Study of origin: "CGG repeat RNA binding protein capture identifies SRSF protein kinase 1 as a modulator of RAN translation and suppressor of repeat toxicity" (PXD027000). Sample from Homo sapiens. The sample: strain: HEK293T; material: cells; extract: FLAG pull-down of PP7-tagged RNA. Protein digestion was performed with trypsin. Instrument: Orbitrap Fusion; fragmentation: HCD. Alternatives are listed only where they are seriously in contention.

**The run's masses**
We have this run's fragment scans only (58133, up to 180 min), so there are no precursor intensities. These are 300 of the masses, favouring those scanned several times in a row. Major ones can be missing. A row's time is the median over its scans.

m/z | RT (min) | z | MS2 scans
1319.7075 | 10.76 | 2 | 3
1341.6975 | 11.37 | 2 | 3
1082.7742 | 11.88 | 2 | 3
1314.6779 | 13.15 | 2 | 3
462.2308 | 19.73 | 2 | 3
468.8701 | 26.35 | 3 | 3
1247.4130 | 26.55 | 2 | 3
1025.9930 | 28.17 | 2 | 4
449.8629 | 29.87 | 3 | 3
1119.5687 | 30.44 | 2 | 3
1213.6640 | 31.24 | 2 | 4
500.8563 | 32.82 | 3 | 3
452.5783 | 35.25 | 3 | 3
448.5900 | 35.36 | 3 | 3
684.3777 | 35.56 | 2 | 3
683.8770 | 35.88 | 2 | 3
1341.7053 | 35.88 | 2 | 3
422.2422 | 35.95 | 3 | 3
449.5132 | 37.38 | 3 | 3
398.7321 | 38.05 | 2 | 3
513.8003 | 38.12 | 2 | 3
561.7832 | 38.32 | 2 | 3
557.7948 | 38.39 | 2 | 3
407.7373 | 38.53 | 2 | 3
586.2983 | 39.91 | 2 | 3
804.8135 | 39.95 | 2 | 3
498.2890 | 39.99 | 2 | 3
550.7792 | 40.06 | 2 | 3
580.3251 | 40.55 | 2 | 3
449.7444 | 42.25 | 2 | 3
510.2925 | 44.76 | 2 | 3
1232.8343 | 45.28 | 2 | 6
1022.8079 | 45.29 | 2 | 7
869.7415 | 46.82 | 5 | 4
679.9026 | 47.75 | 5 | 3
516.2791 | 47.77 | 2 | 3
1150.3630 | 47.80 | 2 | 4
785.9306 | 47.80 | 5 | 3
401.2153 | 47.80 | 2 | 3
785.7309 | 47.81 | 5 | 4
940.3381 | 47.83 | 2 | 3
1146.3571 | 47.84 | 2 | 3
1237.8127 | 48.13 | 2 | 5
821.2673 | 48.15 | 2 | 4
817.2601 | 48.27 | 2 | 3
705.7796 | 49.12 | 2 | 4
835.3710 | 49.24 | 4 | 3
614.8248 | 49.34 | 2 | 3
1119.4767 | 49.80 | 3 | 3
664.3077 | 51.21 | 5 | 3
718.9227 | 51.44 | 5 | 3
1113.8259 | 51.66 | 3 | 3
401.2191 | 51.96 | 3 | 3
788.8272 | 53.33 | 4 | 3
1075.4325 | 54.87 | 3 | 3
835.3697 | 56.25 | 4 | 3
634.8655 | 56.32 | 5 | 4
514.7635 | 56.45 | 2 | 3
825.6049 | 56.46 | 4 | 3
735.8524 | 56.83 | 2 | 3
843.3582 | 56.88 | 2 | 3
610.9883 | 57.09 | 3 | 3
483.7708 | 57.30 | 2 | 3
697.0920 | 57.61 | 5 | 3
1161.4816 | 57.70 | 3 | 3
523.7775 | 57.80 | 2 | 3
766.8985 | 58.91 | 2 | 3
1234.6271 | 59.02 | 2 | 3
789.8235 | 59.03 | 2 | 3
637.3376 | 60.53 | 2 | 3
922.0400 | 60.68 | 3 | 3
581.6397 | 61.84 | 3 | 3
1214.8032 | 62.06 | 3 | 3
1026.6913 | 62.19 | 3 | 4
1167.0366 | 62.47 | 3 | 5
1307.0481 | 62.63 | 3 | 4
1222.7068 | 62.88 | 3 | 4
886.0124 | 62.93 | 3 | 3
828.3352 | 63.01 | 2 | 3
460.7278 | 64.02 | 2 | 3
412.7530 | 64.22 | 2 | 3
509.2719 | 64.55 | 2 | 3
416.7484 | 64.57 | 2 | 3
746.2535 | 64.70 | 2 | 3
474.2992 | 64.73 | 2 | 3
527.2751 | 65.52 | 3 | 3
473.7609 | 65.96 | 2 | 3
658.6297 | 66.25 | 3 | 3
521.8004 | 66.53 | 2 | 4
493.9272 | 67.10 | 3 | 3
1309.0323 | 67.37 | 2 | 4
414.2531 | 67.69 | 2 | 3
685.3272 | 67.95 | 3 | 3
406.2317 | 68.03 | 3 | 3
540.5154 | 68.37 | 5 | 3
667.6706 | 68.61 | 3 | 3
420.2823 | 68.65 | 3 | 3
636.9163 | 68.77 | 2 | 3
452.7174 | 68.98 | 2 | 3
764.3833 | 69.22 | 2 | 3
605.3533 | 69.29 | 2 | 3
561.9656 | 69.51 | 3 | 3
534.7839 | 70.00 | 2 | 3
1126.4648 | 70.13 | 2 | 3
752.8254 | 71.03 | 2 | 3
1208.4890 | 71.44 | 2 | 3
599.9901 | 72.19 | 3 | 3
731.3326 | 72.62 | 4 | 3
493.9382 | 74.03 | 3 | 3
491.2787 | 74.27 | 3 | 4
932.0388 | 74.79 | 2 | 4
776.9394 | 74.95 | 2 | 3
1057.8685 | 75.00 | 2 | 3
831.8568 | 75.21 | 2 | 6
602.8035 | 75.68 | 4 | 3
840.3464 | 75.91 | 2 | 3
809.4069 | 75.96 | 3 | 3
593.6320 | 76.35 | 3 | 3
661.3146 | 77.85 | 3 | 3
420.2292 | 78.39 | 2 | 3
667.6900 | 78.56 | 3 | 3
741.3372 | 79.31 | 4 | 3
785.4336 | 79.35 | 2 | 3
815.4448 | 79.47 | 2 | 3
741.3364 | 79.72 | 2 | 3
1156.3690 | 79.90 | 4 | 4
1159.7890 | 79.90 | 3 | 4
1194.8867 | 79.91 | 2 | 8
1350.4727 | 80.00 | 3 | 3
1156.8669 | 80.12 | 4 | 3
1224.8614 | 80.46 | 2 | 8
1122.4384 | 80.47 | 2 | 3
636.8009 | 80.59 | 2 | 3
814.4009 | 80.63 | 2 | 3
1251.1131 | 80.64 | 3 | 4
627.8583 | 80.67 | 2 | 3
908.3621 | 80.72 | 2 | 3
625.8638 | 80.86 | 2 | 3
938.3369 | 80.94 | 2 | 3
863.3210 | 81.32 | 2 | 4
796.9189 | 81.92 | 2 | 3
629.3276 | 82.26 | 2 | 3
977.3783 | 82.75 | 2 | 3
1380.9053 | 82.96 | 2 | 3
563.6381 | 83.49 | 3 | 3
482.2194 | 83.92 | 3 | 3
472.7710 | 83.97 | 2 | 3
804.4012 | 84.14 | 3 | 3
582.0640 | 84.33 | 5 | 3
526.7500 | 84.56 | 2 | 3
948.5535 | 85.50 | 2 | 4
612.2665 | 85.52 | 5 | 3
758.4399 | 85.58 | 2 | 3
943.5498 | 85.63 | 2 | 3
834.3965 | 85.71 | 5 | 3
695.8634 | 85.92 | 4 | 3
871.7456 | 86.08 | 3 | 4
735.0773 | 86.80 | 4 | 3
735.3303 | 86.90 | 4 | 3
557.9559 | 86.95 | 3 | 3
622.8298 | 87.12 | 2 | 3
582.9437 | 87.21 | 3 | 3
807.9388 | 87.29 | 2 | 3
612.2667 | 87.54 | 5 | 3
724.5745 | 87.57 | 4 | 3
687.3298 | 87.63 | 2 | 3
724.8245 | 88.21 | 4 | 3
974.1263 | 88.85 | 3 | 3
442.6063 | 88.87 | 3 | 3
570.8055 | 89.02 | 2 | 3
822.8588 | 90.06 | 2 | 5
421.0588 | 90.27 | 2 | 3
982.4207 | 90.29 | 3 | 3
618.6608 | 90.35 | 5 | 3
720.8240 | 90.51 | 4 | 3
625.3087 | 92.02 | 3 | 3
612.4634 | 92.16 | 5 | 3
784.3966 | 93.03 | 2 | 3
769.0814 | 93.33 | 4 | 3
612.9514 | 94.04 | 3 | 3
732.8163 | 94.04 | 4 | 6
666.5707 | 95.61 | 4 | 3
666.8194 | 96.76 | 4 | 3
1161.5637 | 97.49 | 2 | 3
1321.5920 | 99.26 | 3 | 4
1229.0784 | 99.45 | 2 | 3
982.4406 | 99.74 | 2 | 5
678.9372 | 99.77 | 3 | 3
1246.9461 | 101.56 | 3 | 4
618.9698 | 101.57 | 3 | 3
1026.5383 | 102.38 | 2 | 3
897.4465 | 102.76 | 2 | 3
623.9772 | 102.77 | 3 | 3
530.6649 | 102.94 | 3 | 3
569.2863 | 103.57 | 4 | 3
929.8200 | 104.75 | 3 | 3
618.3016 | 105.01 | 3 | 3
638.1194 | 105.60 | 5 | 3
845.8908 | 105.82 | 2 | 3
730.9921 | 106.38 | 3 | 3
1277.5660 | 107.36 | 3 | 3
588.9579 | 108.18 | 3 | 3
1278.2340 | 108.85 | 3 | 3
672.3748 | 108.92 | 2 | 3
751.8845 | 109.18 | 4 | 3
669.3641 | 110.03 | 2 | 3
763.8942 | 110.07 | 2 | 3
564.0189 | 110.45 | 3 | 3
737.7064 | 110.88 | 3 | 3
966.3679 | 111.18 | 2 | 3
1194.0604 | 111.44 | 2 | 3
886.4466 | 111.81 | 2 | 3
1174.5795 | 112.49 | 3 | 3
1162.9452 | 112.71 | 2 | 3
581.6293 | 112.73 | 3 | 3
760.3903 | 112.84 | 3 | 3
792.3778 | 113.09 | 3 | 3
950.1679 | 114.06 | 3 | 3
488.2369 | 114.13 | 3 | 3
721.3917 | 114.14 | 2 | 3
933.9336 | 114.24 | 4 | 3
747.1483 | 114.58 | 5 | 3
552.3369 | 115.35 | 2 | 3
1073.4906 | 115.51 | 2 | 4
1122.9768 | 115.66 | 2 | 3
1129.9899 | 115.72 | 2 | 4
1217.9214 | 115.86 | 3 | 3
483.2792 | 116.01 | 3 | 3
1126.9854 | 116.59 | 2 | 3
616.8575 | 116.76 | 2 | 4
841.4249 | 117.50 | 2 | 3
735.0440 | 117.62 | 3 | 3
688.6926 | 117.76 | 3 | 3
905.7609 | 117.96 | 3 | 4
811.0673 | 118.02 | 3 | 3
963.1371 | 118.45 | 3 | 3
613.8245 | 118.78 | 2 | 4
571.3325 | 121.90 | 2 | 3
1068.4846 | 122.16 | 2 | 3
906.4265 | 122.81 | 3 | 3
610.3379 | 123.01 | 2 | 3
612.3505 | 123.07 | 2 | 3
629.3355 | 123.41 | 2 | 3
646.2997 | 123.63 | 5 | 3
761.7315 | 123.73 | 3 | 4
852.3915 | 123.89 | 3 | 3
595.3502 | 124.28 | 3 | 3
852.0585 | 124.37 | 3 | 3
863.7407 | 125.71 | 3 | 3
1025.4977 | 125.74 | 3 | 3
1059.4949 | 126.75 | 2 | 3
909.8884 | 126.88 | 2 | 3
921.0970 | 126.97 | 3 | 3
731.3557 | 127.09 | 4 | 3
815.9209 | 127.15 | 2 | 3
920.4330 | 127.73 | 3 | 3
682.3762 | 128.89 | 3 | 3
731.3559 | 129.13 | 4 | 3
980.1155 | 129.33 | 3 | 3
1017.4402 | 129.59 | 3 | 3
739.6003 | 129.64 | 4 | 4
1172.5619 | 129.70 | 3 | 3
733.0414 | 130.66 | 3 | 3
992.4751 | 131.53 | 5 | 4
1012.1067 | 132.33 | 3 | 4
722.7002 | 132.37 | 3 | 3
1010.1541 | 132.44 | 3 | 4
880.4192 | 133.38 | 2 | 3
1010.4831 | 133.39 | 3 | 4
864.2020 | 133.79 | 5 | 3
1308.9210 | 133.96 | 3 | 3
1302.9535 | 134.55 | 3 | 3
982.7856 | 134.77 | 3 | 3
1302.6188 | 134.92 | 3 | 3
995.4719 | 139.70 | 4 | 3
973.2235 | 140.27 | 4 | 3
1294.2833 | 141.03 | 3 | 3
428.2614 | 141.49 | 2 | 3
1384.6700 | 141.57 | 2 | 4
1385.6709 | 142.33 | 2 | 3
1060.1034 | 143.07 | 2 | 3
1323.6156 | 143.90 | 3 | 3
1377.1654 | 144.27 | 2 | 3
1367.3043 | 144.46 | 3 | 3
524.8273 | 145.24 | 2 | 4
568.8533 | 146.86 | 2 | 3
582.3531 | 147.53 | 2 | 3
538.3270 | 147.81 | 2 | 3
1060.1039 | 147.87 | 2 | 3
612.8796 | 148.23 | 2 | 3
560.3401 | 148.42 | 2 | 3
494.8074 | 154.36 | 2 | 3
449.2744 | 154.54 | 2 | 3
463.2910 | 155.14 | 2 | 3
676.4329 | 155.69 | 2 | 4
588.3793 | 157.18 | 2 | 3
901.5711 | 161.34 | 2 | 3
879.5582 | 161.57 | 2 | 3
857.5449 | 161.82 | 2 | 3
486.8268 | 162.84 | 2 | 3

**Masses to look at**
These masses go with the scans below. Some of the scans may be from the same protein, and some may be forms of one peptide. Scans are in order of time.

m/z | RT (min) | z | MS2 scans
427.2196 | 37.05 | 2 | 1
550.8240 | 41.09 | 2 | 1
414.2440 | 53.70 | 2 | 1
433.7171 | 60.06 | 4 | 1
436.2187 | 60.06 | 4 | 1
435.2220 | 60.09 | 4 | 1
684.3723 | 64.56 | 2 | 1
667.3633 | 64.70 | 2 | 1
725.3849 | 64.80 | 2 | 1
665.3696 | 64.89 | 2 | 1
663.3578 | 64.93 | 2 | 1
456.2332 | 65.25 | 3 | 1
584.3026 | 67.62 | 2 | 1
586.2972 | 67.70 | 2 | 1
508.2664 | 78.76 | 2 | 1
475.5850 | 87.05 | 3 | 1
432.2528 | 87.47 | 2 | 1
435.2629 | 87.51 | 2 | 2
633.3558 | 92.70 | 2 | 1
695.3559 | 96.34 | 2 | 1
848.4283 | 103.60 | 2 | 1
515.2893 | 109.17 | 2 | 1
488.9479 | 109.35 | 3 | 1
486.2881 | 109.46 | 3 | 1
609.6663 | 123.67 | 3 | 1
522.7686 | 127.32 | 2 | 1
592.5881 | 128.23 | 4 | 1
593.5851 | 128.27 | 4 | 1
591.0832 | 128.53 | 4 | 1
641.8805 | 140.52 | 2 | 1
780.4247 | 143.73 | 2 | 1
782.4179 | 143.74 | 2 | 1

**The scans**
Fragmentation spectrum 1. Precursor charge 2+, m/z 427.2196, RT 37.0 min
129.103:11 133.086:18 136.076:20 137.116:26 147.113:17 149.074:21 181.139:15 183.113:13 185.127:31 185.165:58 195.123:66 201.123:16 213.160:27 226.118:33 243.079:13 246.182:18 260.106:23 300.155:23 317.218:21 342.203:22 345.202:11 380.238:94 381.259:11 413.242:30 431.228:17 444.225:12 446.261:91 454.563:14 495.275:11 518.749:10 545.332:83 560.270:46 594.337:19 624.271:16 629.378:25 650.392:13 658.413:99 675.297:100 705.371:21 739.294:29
Assigned peaks: y3 380.238, y1-H2O 137.116, b2 260.106, y6-NH3 705.371, y5 594.337, b2-NH3 243.079, y4 495.275
Rank 1: MQVDPQK(+8.01) (confidence 60%)
Protein: Solute carrier family 25 member 3 (SLC25A3, Q00325), if the peptide is right

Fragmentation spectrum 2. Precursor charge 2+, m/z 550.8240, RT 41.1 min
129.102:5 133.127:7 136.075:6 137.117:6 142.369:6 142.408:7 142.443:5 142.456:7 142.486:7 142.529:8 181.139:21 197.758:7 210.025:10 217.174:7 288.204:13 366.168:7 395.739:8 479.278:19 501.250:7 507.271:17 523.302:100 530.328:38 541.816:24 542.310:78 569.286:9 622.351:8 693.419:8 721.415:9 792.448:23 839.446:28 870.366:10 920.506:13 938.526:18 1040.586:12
Assigned peaks: precursor-NH3²⁺ 542.310, y8 839.446, precursor-H2O²⁺ 541.816, b8 792.448, y1 181.139, y9 938.526, b9 920.506, b7 721.415, a7 693.419, b6 622.351
Rank 1: R(+6.02)VAAMSVAQR(+6.02) (confidence 99%)
Protein: ATP-dependent RNA helicase DHX15 (DHX15, O43143)

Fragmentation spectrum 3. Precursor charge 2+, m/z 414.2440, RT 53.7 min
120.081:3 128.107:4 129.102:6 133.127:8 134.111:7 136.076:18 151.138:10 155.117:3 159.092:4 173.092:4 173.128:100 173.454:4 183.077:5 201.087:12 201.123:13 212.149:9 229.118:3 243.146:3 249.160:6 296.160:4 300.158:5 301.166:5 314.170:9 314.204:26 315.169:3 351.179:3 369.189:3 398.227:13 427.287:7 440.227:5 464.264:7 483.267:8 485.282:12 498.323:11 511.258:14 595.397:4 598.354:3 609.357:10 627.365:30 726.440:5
Assigned peaks: a2 173.128, y5 627.365, y2 314.204, immonium Y 136.076, b2 201.123, EA internal 201.087, y4 498.323, y1 151.138, y5-H2O 609.357, EAL internal 314.170, y1-H2O 133.127, y3 427.287, y1-NH3 134.111, VEA internal 300.158, EA-H2O internal 183.077, y6 726.440, EA-CO internal 173.092, EAL-H2O internal 296.160, VE internal 229.118
Rank 1: TVEALYK(+4.03) (confidence 99%)
Protein: Solute carrier family 25 member 3 (SLC25A3, Q00325)

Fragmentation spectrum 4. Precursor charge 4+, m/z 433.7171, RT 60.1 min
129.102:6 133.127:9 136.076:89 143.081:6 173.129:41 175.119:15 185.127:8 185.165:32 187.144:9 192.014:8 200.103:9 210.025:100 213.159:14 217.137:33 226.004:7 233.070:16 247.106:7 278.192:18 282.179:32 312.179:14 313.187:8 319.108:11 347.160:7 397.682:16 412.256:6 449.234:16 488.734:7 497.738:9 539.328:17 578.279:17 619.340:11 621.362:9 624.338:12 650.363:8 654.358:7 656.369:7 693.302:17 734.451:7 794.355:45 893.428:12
Assigned peaks: immonium Y 136.076, y6 794.355, a2 185.165, y4 578.279, y5 693.302, y6²⁺ 397.682, y3 449.234, y1 175.119, b2 213.159, y2 312.179, y7 893.428, AQ internal 200.103, y8²⁺ 497.738, LAQ internal 313.187, LA internal 185.127, y5²⁺ 347.160, y8-H2O²⁺ 488.734, b4 412.256
Rank 1: VLAQYYTVTDEHHR (confidence 99%)
Protein: Cell growth-regulating nucleolar protein (LYAR, Q9NX58)

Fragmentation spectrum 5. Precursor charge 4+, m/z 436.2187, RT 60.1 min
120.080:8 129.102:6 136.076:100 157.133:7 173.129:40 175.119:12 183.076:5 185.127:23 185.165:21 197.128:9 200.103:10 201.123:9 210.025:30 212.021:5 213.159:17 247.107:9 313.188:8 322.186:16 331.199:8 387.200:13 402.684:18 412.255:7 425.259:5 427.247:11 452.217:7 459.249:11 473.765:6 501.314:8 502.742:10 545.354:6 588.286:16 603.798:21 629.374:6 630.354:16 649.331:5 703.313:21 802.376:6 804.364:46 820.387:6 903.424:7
Relative to scan 4, the neutral mass is about 10.01 Da heavier. Recurring here: scan 4's b2 and b4. Moved by the same mass: that scan's y1 to 185.127, y2 to 322.186, y3 to 459.249, y4 to 588.286, y5 to 703.313.
Assigned peaks: immonium Y 136.076, y6 804.364, TV-CO internal 173.129, y1 185.127, a2 185.165, y5 703.313, y6²⁺ 402.684, b2 213.159, y4 588.286, y2 322.186, y3 459.249, AQ internal 200.103, y8²⁺ 502.742, TV internal 201.123, LAQ internal 313.188, y7²⁺ 452.217, b4 412.255, y7 903.424
Rank 1: VLAQYYTVTDEHHR(+10.01) (confidence 99%)
Protein: Cell growth-regulating nucleolar protein (LYAR, Q9NX58)

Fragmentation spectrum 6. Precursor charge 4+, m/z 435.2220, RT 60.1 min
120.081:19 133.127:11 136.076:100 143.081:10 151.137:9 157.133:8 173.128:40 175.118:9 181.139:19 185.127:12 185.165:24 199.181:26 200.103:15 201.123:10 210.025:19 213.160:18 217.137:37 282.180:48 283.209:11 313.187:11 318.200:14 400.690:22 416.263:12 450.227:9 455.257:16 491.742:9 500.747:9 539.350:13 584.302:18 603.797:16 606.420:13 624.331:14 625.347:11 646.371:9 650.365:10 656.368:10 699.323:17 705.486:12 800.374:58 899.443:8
Against scan 4, the neutral mass is about 6.02 Da heavier. The peaks in common include that scan's b2. Moved by the same mass: that scan's y1 to 181.139, y2 to 318.200, y3 to 455.257, y4 to 584.302, y5 to 699.323.
Assigned peaks: immonium Y 136.076, y6 800.374, TV-CO internal 173.128, a2 185.165, y6²⁺ 400.690, y1 181.139, y4 584.302, b2 213.160, y5 699.323, y3 455.257, AQ internal 200.103, y2 318.200, LA internal 185.127, LAQ internal 313.187, TV internal 201.123, y8-H2O²⁺ 491.742, y8²⁺ 500.747, y7²⁺ 450.227, y7 899.443, LA-CO internal 157.133
Rank 1: VLAQYYTVTDEHHR(+6.02) (confidence 99%)
Protein: Cell growth-regulating nucleolar protein (LYAR, Q9NX58)

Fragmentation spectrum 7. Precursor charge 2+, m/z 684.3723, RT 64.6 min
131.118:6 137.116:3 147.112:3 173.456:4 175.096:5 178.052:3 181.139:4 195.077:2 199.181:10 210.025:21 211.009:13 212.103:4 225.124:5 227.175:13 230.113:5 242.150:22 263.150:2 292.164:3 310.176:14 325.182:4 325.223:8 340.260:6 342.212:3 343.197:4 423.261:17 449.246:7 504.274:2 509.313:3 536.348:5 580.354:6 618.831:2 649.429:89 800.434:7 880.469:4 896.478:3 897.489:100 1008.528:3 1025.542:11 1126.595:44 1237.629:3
Assigned peaks: y8 897.489, y10 1126.595, b2 242.150, y9 1025.542, y7 800.434, y8²⁺ 449.246, y5 580.354, QT internal 230.113, b2-NH3 225.124, QT-H2O internal 212.103, b3 343.197, y8-NH3 880.469, y1 181.139, y9-NH3 1008.528, y11-NH3 1237.629, y4 509.313, y9-H2O²⁺ 504.274
Rank 1: IQTQPGYANTLR(+6.02) (confidence 99%)
Protein: Solute carrier family 25 member 3 (SLC25A3, Q00325)

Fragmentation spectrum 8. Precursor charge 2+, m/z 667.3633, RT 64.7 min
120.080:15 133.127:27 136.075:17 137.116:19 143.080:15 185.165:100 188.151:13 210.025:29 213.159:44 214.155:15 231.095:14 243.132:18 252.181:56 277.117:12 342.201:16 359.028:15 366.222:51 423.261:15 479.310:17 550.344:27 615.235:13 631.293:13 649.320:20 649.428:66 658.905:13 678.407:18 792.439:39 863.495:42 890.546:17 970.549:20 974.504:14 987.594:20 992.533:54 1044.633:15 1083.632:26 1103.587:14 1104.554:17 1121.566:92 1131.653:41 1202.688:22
Assigned peaks: a2 185.165, y10 1121.566, y2 252.181, y9 992.533, y3 366.222, b2 213.159, y8 863.495, y7 792.439, y5 550.344, y1-H2O 137.116, LE internal 243.132, y6 678.407, y10-NH3 1104.554, y4 479.310, b3 342.201, y9-H2O 974.504
Rank 1: VLEEANQAINPK(+8.01) (confidence 99%)
Protein: Probable ATP-dependent RNA helicase DDX17 (DDX17, Q92841)

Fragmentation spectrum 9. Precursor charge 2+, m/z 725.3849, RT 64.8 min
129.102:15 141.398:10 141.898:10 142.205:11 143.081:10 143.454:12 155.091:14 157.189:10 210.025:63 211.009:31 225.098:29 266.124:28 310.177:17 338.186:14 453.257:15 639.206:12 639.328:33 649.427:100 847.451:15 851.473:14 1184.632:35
Assigned peaks: y12 1184.632, y7 639.328, b2 266.124, y5 453.257, y9 851.473
Rank 1: HQSFVLVGETGSGK(+4.03) (confidence 85%)
Protein: ATP-dependent RNA helicase DHX15 (DHX15, O43143)

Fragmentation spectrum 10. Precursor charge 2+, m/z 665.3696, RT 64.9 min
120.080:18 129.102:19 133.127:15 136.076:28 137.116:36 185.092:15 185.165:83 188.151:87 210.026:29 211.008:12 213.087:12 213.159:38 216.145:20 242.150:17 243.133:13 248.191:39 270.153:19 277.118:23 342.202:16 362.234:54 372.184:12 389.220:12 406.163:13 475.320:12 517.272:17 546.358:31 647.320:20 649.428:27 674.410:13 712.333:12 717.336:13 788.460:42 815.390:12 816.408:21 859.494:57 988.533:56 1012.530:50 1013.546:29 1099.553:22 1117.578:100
Against scan 8, the neutral mass is about 3.99 Da lighter. The peaks in common include scan 8's b2 and b3. Moved by the same mass: scan 8's y2 to 248.191, y3 to 362.234, y4 to 475.320, y5 to 546.358, y6 to 674.410.
Assigned peaks: y10 1117.578, a2 185.165, y8 859.494, y9 988.533, y3 362.234, y7 788.460, y2 248.191, b2 213.159, y5 546.358, y10-H2O 1099.553, b3 342.202, y1-H2O 133.127, LE internal 243.133, y6 674.410, y4 475.320
Rank 1: VLEEANQAINPK(+4.03) (confidence 99%)
Protein: Probable ATP-dependent RNA helicase DDX17 (DDX17, Q92841)

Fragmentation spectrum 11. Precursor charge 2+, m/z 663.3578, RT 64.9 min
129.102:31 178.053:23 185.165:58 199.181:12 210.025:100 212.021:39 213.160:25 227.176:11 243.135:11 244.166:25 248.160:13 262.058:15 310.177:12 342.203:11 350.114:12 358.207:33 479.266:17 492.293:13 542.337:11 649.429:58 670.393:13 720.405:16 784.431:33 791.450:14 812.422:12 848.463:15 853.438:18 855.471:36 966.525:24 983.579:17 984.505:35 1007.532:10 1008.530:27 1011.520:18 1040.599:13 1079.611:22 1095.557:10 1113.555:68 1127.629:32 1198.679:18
Against scan 10, the neutral mass is about 4.02 Da lighter. The peaks in common include that scan's b2 and b3. Moved by the same mass: scan 10's y2 to 244.166, y3 to 358.207, y5 to 542.337, y6 to 670.393, y7 to 784.431.
Assigned peaks: y10 1113.555, a2 185.165, y8 855.471, y9 984.505, y7 784.431, y3 358.207, y1-H2O 129.102, y2 244.166, b2 213.160, y6 670.393, b3 342.203, y5 542.337, y10-H2O 1095.557
Rank 1: VLEEANQAINPK (confidence 99%)
Protein: Probable ATP-dependent RNA helicase DDX17 (DDX17, Q92841)

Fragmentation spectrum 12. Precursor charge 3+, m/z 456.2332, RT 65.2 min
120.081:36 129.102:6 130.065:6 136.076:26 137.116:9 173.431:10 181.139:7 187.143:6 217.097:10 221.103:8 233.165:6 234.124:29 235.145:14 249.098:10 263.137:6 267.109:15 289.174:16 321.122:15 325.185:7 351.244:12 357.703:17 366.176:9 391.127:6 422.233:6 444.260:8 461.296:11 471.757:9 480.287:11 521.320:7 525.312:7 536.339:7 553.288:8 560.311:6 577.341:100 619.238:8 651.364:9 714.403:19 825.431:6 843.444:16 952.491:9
Assigned peaks: y5 577.341, immonium F 120.081, a2 234.124, immonium Y 136.076, y6 714.403, y6²⁺ 357.703, y5²⁺ 289.174, y7 843.444, EH internal 267.109, YV-CO internal 235.145, y3 351.244, y4 480.287, EH-H2O internal 249.098, VEH internal 366.176, y8²⁺ 471.757, y9²⁺ 553.288, y1 181.139, y7-H2O 825.431, y5-NH3 560.311, YV internal 263.137
Rank 1: NFYVEHPEVAR(+6.02) (confidence 99%)
Protein: Probable ATP-dependent RNA helicase DDX17 (DDX17, Q92841)

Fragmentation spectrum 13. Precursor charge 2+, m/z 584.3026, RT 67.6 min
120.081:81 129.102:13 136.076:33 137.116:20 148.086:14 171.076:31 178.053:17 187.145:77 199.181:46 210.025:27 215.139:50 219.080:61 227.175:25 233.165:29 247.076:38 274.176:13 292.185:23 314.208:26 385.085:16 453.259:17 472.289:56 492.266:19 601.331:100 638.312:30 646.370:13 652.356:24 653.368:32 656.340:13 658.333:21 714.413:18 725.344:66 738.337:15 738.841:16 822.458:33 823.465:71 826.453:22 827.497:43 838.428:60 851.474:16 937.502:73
Assigned peaks: a2 219.080, b2 247.076, y9 822.458, y7 652.356, y5 453.259
Rank 1: DMVGIAQTGSGK(+4.03) (confidence 65%)
Protein: Probable ATP-dependent RNA helicase DDX17 (DDX17, Q92841), if the peptide is right

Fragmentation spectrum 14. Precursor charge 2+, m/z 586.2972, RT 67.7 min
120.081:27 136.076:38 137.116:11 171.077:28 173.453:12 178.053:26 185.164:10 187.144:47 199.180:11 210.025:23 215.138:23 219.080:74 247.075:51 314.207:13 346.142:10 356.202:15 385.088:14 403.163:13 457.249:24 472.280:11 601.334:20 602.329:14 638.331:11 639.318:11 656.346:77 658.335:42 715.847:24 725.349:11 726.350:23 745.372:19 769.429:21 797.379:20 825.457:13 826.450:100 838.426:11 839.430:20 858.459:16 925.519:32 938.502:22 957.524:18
Assigned peaks: y9 826.450, y7 656.346, a2 219.080, b2 247.075, y10 925.519, y5 457.249, y8 769.429, y4 356.202, b4 403.163, y7-H2O 638.331, y7-NH3 639.318, y1-H2O 137.116, b3 346.142
Rank 1: DMVGIAQTGSGK(+8.01) (confidence 99%)
Protein: Probable ATP-dependent RNA helicase DDX17 (DDX17, Q92841)

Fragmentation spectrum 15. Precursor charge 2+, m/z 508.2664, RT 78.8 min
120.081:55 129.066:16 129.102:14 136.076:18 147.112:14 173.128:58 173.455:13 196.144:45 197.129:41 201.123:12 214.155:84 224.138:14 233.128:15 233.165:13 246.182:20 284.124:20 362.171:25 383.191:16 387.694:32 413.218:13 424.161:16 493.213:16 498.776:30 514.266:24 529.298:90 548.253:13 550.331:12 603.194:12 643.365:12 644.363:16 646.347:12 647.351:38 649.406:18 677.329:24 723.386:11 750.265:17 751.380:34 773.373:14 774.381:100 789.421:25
Assigned peaks: y6 774.381, a2 214.155, y6²⁺ 387.694, PYT internal 362.171, y5 677.329, y4 514.266, immonium Y 136.076, PYTM internal 493.213, b2-H2O 224.138, y3 413.218
Rank 1: QIPYTMMK(+4.03) (confidence 99%)
Protein: Solute carrier family 25 member 3 (SLC25A3, Q00325)

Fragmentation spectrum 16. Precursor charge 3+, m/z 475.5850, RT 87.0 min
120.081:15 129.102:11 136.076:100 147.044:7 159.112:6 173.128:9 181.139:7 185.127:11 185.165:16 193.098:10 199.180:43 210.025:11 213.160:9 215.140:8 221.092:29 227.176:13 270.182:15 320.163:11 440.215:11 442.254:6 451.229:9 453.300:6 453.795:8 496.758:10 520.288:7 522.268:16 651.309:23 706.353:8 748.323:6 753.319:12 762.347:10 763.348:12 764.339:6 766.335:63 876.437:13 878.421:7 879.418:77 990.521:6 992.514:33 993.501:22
Assigned peaks: immonium Y 136.076, y7 879.418, y6 766.335, II-CO internal 199.180, y8 992.514, b2 221.092, y5 651.309, VI-CO internal 185.165, y4 522.268, GVI internal 270.182, II internal 227.176, y7²⁺ 440.215, b3 320.163, y1 185.127, y8²⁺ 496.758, a2 193.098, VI internal 213.160, y3 451.229, y6-H2O 748.323
Rank 1: YGVIILDEAHER(+10.01) (confidence 99%)
Protein: ATP-dependent RNA helicase DHX15 (DHX15, O43143)

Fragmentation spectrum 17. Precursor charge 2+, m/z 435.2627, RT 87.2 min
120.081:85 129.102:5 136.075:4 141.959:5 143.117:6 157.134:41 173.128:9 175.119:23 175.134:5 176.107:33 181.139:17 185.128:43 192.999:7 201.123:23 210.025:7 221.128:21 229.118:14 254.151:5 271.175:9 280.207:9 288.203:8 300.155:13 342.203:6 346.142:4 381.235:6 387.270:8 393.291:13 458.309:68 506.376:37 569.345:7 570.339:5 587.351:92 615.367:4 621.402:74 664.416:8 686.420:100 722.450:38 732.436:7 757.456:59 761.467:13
Assigned peaks: immonium F 120.081, y5 621.402, y6 722.450, y4 506.376, a2 221.128, y1 181.139, y3 393.291, y2 280.207, DIL internal 342.203, b3-H2O 346.142
Rank 1: FTDILVR(+6.02) (confidence 99%)
Protein: ATP-dependent RNA helicase DHX15 (DHX15, O43143)

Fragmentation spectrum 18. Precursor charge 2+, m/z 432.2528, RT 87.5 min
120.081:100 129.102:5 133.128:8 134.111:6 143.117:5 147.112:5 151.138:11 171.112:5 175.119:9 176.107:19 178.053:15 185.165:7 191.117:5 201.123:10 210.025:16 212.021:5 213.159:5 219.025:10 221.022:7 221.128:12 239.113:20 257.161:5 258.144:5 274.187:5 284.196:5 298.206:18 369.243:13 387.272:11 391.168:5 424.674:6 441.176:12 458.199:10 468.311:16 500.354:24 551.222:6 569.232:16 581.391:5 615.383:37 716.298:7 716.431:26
Compared with scan 17, the neutral mass is about 6.02 Da lighter. Moved by the same mass: that scan's y1 to 175.119, y2 to 274.187, y3 to 387.272, y4 to 500.354, y5 to 615.383.
Assigned peaks: immonium F 120.081, y5 615.383, y6 716.431, y4 500.354, a2 221.128, y3 387.272, y1 175.119, LV-CO internal 185.165, y2 274.187, LV internal 213.159, y2-NH3 257.161
Rank 1: FTDILVR (confidence 99%)
Protein: ATP-dependent RNA helicase DHX15 (DHX15, O43143)

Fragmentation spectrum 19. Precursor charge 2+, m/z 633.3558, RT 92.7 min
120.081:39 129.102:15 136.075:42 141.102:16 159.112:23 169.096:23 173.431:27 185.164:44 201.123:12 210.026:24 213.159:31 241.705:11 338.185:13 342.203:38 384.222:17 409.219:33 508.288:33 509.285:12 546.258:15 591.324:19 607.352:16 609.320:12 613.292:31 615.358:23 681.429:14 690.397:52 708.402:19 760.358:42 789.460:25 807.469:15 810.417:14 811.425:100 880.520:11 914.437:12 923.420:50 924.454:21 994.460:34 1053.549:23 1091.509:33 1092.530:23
Assigned peaks: y7 811.425, a2 185.164, immonium F 120.081, b3 342.203, b2 213.159, y9 1053.549
Rank 1: IVEIPFNSTNK(+4.03) (confidence 35%)
Protein: Sodium/potassium-transporting ATPase subunit alpha-1 (ATP1A1, P05023), if the peptide is right

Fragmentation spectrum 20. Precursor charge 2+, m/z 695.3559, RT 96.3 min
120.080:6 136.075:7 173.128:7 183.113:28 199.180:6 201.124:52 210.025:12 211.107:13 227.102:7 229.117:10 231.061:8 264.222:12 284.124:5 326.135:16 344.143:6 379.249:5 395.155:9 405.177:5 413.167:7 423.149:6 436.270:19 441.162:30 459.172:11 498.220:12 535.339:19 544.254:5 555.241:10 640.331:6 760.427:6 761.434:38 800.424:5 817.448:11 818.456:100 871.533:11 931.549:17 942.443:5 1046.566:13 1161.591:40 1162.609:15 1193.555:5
Assigned peaks: y8 818.456, a2 201.124, y11 1161.591, y7 761.434, b4-H2O 441.162, y4 436.270, y5 535.339, b3-H2O 326.135, b2-H2O 211.107, y10 1046.566, PEVGD internal 498.220, y2 264.222, b4 459.172, b2 229.117, DD internal 231.061, PE internal 227.102, b3 344.143, y3 379.249, GPE internal 284.124
Rank 1: EVDDLGPEVGDIK(+4.03) (confidence 99%)
Protein: ATP-dependent RNA helicase DHX15 (DHX15, O43143)

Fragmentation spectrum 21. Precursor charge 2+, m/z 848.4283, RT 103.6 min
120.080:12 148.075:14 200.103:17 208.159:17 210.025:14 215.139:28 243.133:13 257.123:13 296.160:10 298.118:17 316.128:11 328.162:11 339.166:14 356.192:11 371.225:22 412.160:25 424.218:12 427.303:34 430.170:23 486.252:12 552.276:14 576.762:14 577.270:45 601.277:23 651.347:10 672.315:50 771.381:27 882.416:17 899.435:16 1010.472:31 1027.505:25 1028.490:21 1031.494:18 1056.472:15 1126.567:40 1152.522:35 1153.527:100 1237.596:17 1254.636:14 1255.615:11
Assigned peaks: y6 672.315, y10 1126.567, y9-NH3 1010.472, a2 215.139, y7 771.381, y9 1027.505, y5 601.277, y3 371.225, y8-NH3 882.416, AQ internal 200.103, y11-NH3 1237.596, y2 208.159, y8 899.435, y11 1254.636, b5-H2O 552.276, QQ internal 257.123, b2 243.133, b4-H2O 424.218, y4 486.252, AQQ internal 328.162, QQV internal 356.192, b3-H2O 296.160, b6-H2O 651.347
Rank 1: ELAQQVQQVADDYGK(+4.03) (confidence 99%)
Protein: Probable ATP-dependent RNA helicase DDX17 (DDX17, Q92841)

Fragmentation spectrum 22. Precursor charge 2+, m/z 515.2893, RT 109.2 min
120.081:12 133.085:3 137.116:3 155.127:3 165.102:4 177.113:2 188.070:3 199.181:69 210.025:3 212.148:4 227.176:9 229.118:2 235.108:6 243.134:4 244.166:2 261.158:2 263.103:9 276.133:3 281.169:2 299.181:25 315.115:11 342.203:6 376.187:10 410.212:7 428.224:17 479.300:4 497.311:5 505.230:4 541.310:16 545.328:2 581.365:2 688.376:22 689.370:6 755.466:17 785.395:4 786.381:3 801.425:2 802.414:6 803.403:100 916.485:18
Assigned peaks: y7 803.403, a2 199.181, y3 299.181, y6 688.376, y8 916.485, y4 428.224, y5 541.310, immonium F 120.081, IDF internal 376.187, b2 227.176, DF internal 263.103, y4-H2O 410.212, b3 342.203, DF-CO internal 235.108, y7-H2O 785.395, y2 212.148, DFLE internal 505.230, LE internal 243.134, y1-H2O 137.116, y7-NH3 786.381, y1 155.127, ID internal 229.118, FL internal 261.158, y3-H2O 281.169
Rank 1: LIDFLESGK(+8.01) (confidence 99%)
Protein: Probable ATP-dependent RNA helicase DDX17 (DDX17, Q92841)

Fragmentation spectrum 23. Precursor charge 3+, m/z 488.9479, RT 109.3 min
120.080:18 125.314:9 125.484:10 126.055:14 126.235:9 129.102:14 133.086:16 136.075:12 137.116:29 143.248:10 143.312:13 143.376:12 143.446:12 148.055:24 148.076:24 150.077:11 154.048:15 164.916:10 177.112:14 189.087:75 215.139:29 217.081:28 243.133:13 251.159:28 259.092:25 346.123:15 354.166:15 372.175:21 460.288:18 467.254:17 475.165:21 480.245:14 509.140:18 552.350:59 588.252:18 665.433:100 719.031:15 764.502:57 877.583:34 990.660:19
Assigned peaks: y5 665.433, a2 189.087, y4 552.350, y6 764.502, y7 877.583, y1-H2O 137.116, EL-CO internal 215.139, NK(+8.01) internal 251.159, b2 217.081, EE internal 259.092, EEL internal 372.175, b4 475.165, y8 990.660, b5 588.252, immonium F 120.080, EEL-H2O internal 354.166, b3 346.123, EL internal 243.133
Rank 1: SEEELLVIFNK(+8.01)K(+8.01) (confidence 99%)
Protein: Cell growth-regulating nucleolar protein (LYAR, Q9NX58)

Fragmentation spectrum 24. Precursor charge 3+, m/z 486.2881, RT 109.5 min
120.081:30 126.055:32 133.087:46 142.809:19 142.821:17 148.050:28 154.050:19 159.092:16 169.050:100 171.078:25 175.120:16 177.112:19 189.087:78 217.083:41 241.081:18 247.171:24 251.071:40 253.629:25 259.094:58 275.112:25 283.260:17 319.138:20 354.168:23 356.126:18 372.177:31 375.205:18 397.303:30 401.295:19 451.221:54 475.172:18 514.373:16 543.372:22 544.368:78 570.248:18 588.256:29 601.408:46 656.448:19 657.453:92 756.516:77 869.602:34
Against scan 23, this peptide measures about 7.98 Da lighter. The peaks in common include that scan's b2, b4 and b5. Shifted by that mass: scan 23's y4 to 544.368, y5 to 657.453, y6 to 756.516, y7 to 869.602.
Assigned peaks: y5 657.453, y4 544.368, a2 189.087, y6 756.516, EE internal 259.094, b2 217.083, y7 869.602, EEL internal 372.177, immonium F 120.081, y3 397.303, b5 588.256, NK(+4.03) internal 247.171, EEL-H2O internal 354.168, IFN internal 375.205, EE-H2O internal 241.081, b5-H2O 570.248, b4 475.172, y2 283.260
Rank 1: SEEELLVIFNK(+4.03)K(+4.03) (confidence 99%)
Protein: Cell growth-regulating nucleolar protein (LYAR, Q9NX58)

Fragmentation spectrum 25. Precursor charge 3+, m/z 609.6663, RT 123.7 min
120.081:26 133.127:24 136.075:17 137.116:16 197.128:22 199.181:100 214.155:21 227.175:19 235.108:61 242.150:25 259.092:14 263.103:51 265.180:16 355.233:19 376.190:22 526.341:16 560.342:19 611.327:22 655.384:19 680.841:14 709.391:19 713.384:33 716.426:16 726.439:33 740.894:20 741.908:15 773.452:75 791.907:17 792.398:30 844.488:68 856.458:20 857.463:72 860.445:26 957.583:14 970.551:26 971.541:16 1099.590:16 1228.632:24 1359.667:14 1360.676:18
Assigned peaks: a2 199.181, y7 857.463, y13-NH3²⁺ 792.398, y8 970.551, y10 1228.632, y1-H2O 133.127, y5 655.384, y6-NH3 709.391, b3 355.233, b2 227.175, y11+i 1360.676, y13-H2O²⁺ 791.907, y2 265.180, y4 526.341, y9 1099.590, y11 1359.667
Rank 1: LIQLMEEIMAEK(+4.03)ENK(+4.03) (confidence 99%)
Protein: Probable ATP-dependent RNA helicase DDX17 (DDX17, Q92841)

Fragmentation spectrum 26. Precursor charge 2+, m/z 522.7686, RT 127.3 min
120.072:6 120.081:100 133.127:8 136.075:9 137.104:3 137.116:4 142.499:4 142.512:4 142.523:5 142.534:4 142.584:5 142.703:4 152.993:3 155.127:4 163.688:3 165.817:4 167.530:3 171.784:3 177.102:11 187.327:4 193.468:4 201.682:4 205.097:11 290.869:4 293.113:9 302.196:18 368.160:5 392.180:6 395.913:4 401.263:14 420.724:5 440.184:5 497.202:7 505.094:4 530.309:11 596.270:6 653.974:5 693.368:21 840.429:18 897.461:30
Assigned peaks: immonium F 120.081, y7 897.461, y5 693.368, y6 840.429, y2 302.196, y3 401.263, b2 205.097, y4 530.309, a2 177.102, YE internal 293.113, immonium Y 136.075, GFYE internal 497.202, YEV internal 392.180, y6²⁺ 420.724, GFY internal 368.160, y1-H2O 137.116, y1 155.127
Rank 1: FGFYEVFK(+8.01) (confidence 99%)
Protein: Solute carrier family 25 member 3 (SLC25A3, Q00325)

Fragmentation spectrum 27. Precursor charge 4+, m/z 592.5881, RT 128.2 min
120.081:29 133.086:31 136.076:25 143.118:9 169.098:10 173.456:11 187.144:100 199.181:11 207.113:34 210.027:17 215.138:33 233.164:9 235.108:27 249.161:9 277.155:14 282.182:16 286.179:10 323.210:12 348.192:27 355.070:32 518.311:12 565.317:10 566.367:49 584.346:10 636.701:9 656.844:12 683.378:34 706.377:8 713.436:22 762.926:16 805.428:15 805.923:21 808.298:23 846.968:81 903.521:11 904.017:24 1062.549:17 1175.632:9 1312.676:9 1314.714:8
Assigned peaks: a2 187.144, y14²⁺ 846.968, AY-CO internal 207.113, y5 683.378, b2 215.138, LAY internal 348.192, AY internal 235.108, immonium Y 136.076, y15²⁺+i 904.017, y8 1062.549, y12²⁺ 762.926, LPA internal 282.182, YL internal 277.155, PAIVH internal 518.311, y10²⁺ 656.844, y15²⁺ 903.521, PA internal 169.098, b3 286.179, y9 1175.632, y10 1312.676, YL-CO internal 249.161, y11²⁺ 706.377
Rank 1: TLAYLLPAIVHINHQPYLER(+6.02) (confidence 99%)
Protein: Probable ATP-dependent RNA helicase DDX17 (DDX17, Q92841)

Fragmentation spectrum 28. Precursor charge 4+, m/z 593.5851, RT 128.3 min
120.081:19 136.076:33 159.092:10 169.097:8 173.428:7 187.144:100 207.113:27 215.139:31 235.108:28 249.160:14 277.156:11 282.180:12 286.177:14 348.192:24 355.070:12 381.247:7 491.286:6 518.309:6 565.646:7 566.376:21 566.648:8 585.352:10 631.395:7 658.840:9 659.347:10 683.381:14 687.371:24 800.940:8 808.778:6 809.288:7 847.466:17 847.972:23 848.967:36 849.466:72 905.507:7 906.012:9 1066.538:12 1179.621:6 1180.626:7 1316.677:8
Against scan 27, the neutral mass is about 3.99 Da heavier. Recurring here: that scan's b2 and b3. Moved by the same mass, divided by the ion's charge: scan 27's y5 to 687.371, y8 to 1066.538, y9 to 1179.621, y10 to 1316.677, y10²⁺ to 658.840.
Assigned peaks: a2 187.144, y14²⁺+i 849.466, y14²⁺ 848.967, immonium Y 136.076, b2 215.139, LAY internal 348.192, y5 687.371, b3 286.177, LPA internal 282.180, y8 1066.538, y10²⁺+i 659.347, y15²⁺+i 906.012, y10²⁺ 658.840, y10 1316.677, PAIVHI internal 631.395, y9+i 1180.626, y15²⁺ 905.507, PAIVH internal 518.309, y9 1179.621
Rank 1: TLAYLLPAIVHINHQPYLER(+10.01) (confidence 90%)
Protein: Probable ATP-dependent RNA helicase DDX17 (DDX17, Q92841)

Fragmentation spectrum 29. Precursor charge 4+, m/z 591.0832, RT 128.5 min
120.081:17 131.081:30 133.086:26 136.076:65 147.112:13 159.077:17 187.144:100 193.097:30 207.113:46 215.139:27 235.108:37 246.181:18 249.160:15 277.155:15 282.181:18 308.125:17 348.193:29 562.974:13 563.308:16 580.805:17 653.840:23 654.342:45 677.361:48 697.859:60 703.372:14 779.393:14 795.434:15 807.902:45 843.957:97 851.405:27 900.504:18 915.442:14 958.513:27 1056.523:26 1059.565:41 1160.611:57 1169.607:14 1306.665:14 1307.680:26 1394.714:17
Compared with scan 27, the neutral mass is about 6.02 Da lighter. Shared peaks include that scan's b2. Shifted by that mass, divided by the ion's charge: scan 27's y5 to 677.361, y8 to 1056.523, y9 to 1169.607, y10 to 1306.665, y10²⁺ to 653.840.
Assigned peaks: a2 187.144, y14²⁺ 843.957, immonium Y 136.076, y5 677.361, LAY internal 348.193, b2 215.139, y8 1056.523, y10²⁺ 653.840, y15²⁺ 900.504, LPA internal 282.181, y14³⁺+i 563.308, y13²⁺ 795.434, y9 1169.607, y11²⁺ 703.372, y10 1306.665, y14³⁺ 562.974
Rank 1: TLAYLLPAIVHINHQPYLER (confidence 90%)
Protein: Probable ATP-dependent RNA helicase DDX17 (DDX17, Q92841)

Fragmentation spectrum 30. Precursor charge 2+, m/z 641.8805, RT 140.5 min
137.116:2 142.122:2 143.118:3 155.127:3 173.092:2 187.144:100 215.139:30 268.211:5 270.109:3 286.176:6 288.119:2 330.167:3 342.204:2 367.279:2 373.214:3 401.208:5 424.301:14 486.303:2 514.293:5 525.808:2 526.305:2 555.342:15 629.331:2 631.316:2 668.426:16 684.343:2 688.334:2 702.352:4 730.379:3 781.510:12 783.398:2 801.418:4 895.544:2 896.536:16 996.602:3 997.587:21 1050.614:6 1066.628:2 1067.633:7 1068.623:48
Assigned peaks: a2 187.144, y10 1068.623, b2 215.139, y9 997.587, y6 668.426, y8 896.536, y5 555.342, y4 424.301, y7 781.510, y10-H2O 1050.614, b3 286.176, y2 268.211, y1 155.127, ATD-H2O internal 270.109, TDI internal 330.167, AT internal 173.092, y10-NH3²⁺ 526.305, y3 367.279, y10-H2O²⁺ 525.808, ATD internal 288.119, DIL internal 342.204, y1-H2O 137.116
Rank 1: TLATDILMGVLK(+8.01) (confidence 99%)
Protein: ATP-dependent RNA helicase DHX15 (DHX15, O43143)

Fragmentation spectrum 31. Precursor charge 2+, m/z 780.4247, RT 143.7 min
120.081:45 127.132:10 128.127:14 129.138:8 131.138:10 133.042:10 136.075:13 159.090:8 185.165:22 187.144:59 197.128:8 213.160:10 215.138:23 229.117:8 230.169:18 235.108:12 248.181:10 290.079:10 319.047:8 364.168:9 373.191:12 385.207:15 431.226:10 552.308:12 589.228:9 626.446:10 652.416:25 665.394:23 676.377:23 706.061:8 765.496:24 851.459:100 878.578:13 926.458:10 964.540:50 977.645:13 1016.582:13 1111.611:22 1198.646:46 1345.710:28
Assigned peaks: y7 851.459, a2 187.144, y8 964.540, y10 1198.646, immonium F 120.081, y11 1345.710, b2 215.138, y5 665.394, y9 1111.611, y4 552.308, FS internal 235.108, b4-H2O 431.226, b2-H2O 197.128
Rank 1: TLFSFLGEIEELR(+6.02) (confidence 99%)
Protein: Isoform 2 of Splicing regulatory glutamine/lysine-rich protein 1 (SREK1, Q8WXA9-2) (or a close relative)

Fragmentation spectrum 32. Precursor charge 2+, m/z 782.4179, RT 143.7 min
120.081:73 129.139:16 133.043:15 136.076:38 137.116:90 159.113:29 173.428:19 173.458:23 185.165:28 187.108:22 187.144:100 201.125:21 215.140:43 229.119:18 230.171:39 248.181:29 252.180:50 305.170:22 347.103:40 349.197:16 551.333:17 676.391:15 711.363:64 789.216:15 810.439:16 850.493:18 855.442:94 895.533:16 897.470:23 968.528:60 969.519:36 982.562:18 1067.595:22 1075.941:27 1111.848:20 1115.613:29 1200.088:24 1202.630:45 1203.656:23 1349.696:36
Relative to scan 31, this peptide measures about 3.99 Da heavier. The peaks in common include that scan's b2. Shifted by that mass: that scan's y7 to 855.442, y8 to 968.528, y10 to 1202.630, y11 to 1349.696.
Assigned peaks: a2 187.144, y7 855.442, immonium F 120.081, y8 968.528, y10 1202.630, b2 215.140, y11 1349.696
Rank 1: TLFSFLGEIEELR(+10.01) (confidence 90%)
Protein: Isoform 2 of Splicing regulatory glutamine/lysine-rich protein 1 (SREK1, Q8WXA9-2) (or a close relative)

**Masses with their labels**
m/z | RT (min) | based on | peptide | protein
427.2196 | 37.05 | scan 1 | MQVDPQK(+8.01) (uncertain) | SLC25A3, if the peptide is right
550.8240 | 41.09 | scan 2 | R(+6.02)VAAMSVAQR(+6.02) | DHX15
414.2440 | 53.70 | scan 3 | TVEALYK(+4.03) | SLC25A3
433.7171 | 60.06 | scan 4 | VLAQYYTVTDEHHR | LYAR
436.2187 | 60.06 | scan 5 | VLAQYYTVTDEHHR(+10.01) | LYAR
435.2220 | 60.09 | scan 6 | VLAQYYTVTDEHHR(+6.02) | LYAR
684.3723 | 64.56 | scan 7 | IQTQPGYANTLR(+6.02) | SLC25A3
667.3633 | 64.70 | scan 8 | VLEEANQAINPK(+8.01) | DDX17
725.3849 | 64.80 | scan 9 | HQSFVLVGETGSGK(+4.03) | DHX15
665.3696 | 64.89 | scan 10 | VLEEANQAINPK(+4.03) | DDX17
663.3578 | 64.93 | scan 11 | VLEEANQAINPK | DDX17
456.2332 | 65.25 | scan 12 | NFYVEHPEVAR(+6.02) | DDX17
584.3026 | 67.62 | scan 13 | DMVGIAQTGSGK(+4.03) (uncertain) | DDX17, if the peptide is right
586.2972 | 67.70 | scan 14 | DMVGIAQTGSGK(+8.01) | DDX17
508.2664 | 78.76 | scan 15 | QIPYTMMK(+4.03) | SLC25A3
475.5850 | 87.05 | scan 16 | YGVIILDEAHER(+10.01) | DHX15
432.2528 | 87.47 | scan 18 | FTDILVR | DHX15
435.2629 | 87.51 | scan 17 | FTDILVR(+6.02) | DHX15
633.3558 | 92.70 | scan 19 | IVEIPFNSTNK(+4.03) (only a guess) | ATP1A1, if the peptide is right
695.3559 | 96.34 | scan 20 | EVDDLGPEVGDIK(+4.03) | DHX15
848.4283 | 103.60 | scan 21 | ELAQQVQQVADDYGK(+4.03) | DDX17
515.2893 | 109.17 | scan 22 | LIDFLESGK(+8.01) | DDX17
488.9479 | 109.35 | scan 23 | SEEELLVIFNK(+8.01)K(+8.01) | LYAR
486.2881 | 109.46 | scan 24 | SEEELLVIFNK(+4.03)K(+4.03) | LYAR
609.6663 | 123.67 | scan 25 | LIQLMEEIMAEK(+4.03)ENK(+4.03) | DDX17
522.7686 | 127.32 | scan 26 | FGFYEVFK(+8.01) | SLC25A3
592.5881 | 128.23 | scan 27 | TLAYLLPAIVHINHQPYLER(+6.02) | DDX17
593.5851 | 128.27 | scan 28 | TLAYLLPAIVHINHQPYLER(+10.01) | DDX17
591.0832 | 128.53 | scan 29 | TLAYLLPAIVHINHQPYLER | DDX17
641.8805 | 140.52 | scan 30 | TLATDILMGVLK(+8.01) | DHX15
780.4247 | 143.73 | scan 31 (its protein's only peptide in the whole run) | TLFSFLGEIEELR(+6.02) | SREK1 (or a close relative) (rests on one peptide)
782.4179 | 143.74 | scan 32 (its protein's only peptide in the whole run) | TLFSFLGEIEELR(+10.01) | SREK1 (or a close relative) (rests on one peptide)

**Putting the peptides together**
- Scans 2, 9, 16, 17, 18, 20 and 30: 6 peptides of ATP-dependent RNA helicase DHX15 (DHX15, O43143). These scans cover residues 146-166, 195-204, 254-277 and 372-384 of its 795 residues.
- Scans 3, 7, 15 and 26: 4 peptides of Solute carrier family 25 member 3 (SLC25A3, Q00325). These scans cover residues 138-145, 190-201, 227-234 and 241-247 of its 362 residues. Scan 1 may belong here too.
- Scans 4, 5, 6, 23 and 24: 2 peptides of Cell growth-regulating nucleolar protein (LYAR, Q9NX58). These scans cover residues 336-361 of its 379 residues.
- Scans 8, 10, 11, 12, 14, 21, 22, 25, 27, 28 and 29: 7 peptides of Probable ATP-dependent RNA helicase DDX17 (DDX17, Q92841). These scans cover residues 133-143, 210-241, 255-269, 305-313, 406-420 and 536-547 of its 729 residues. Scan 13 may belong here too.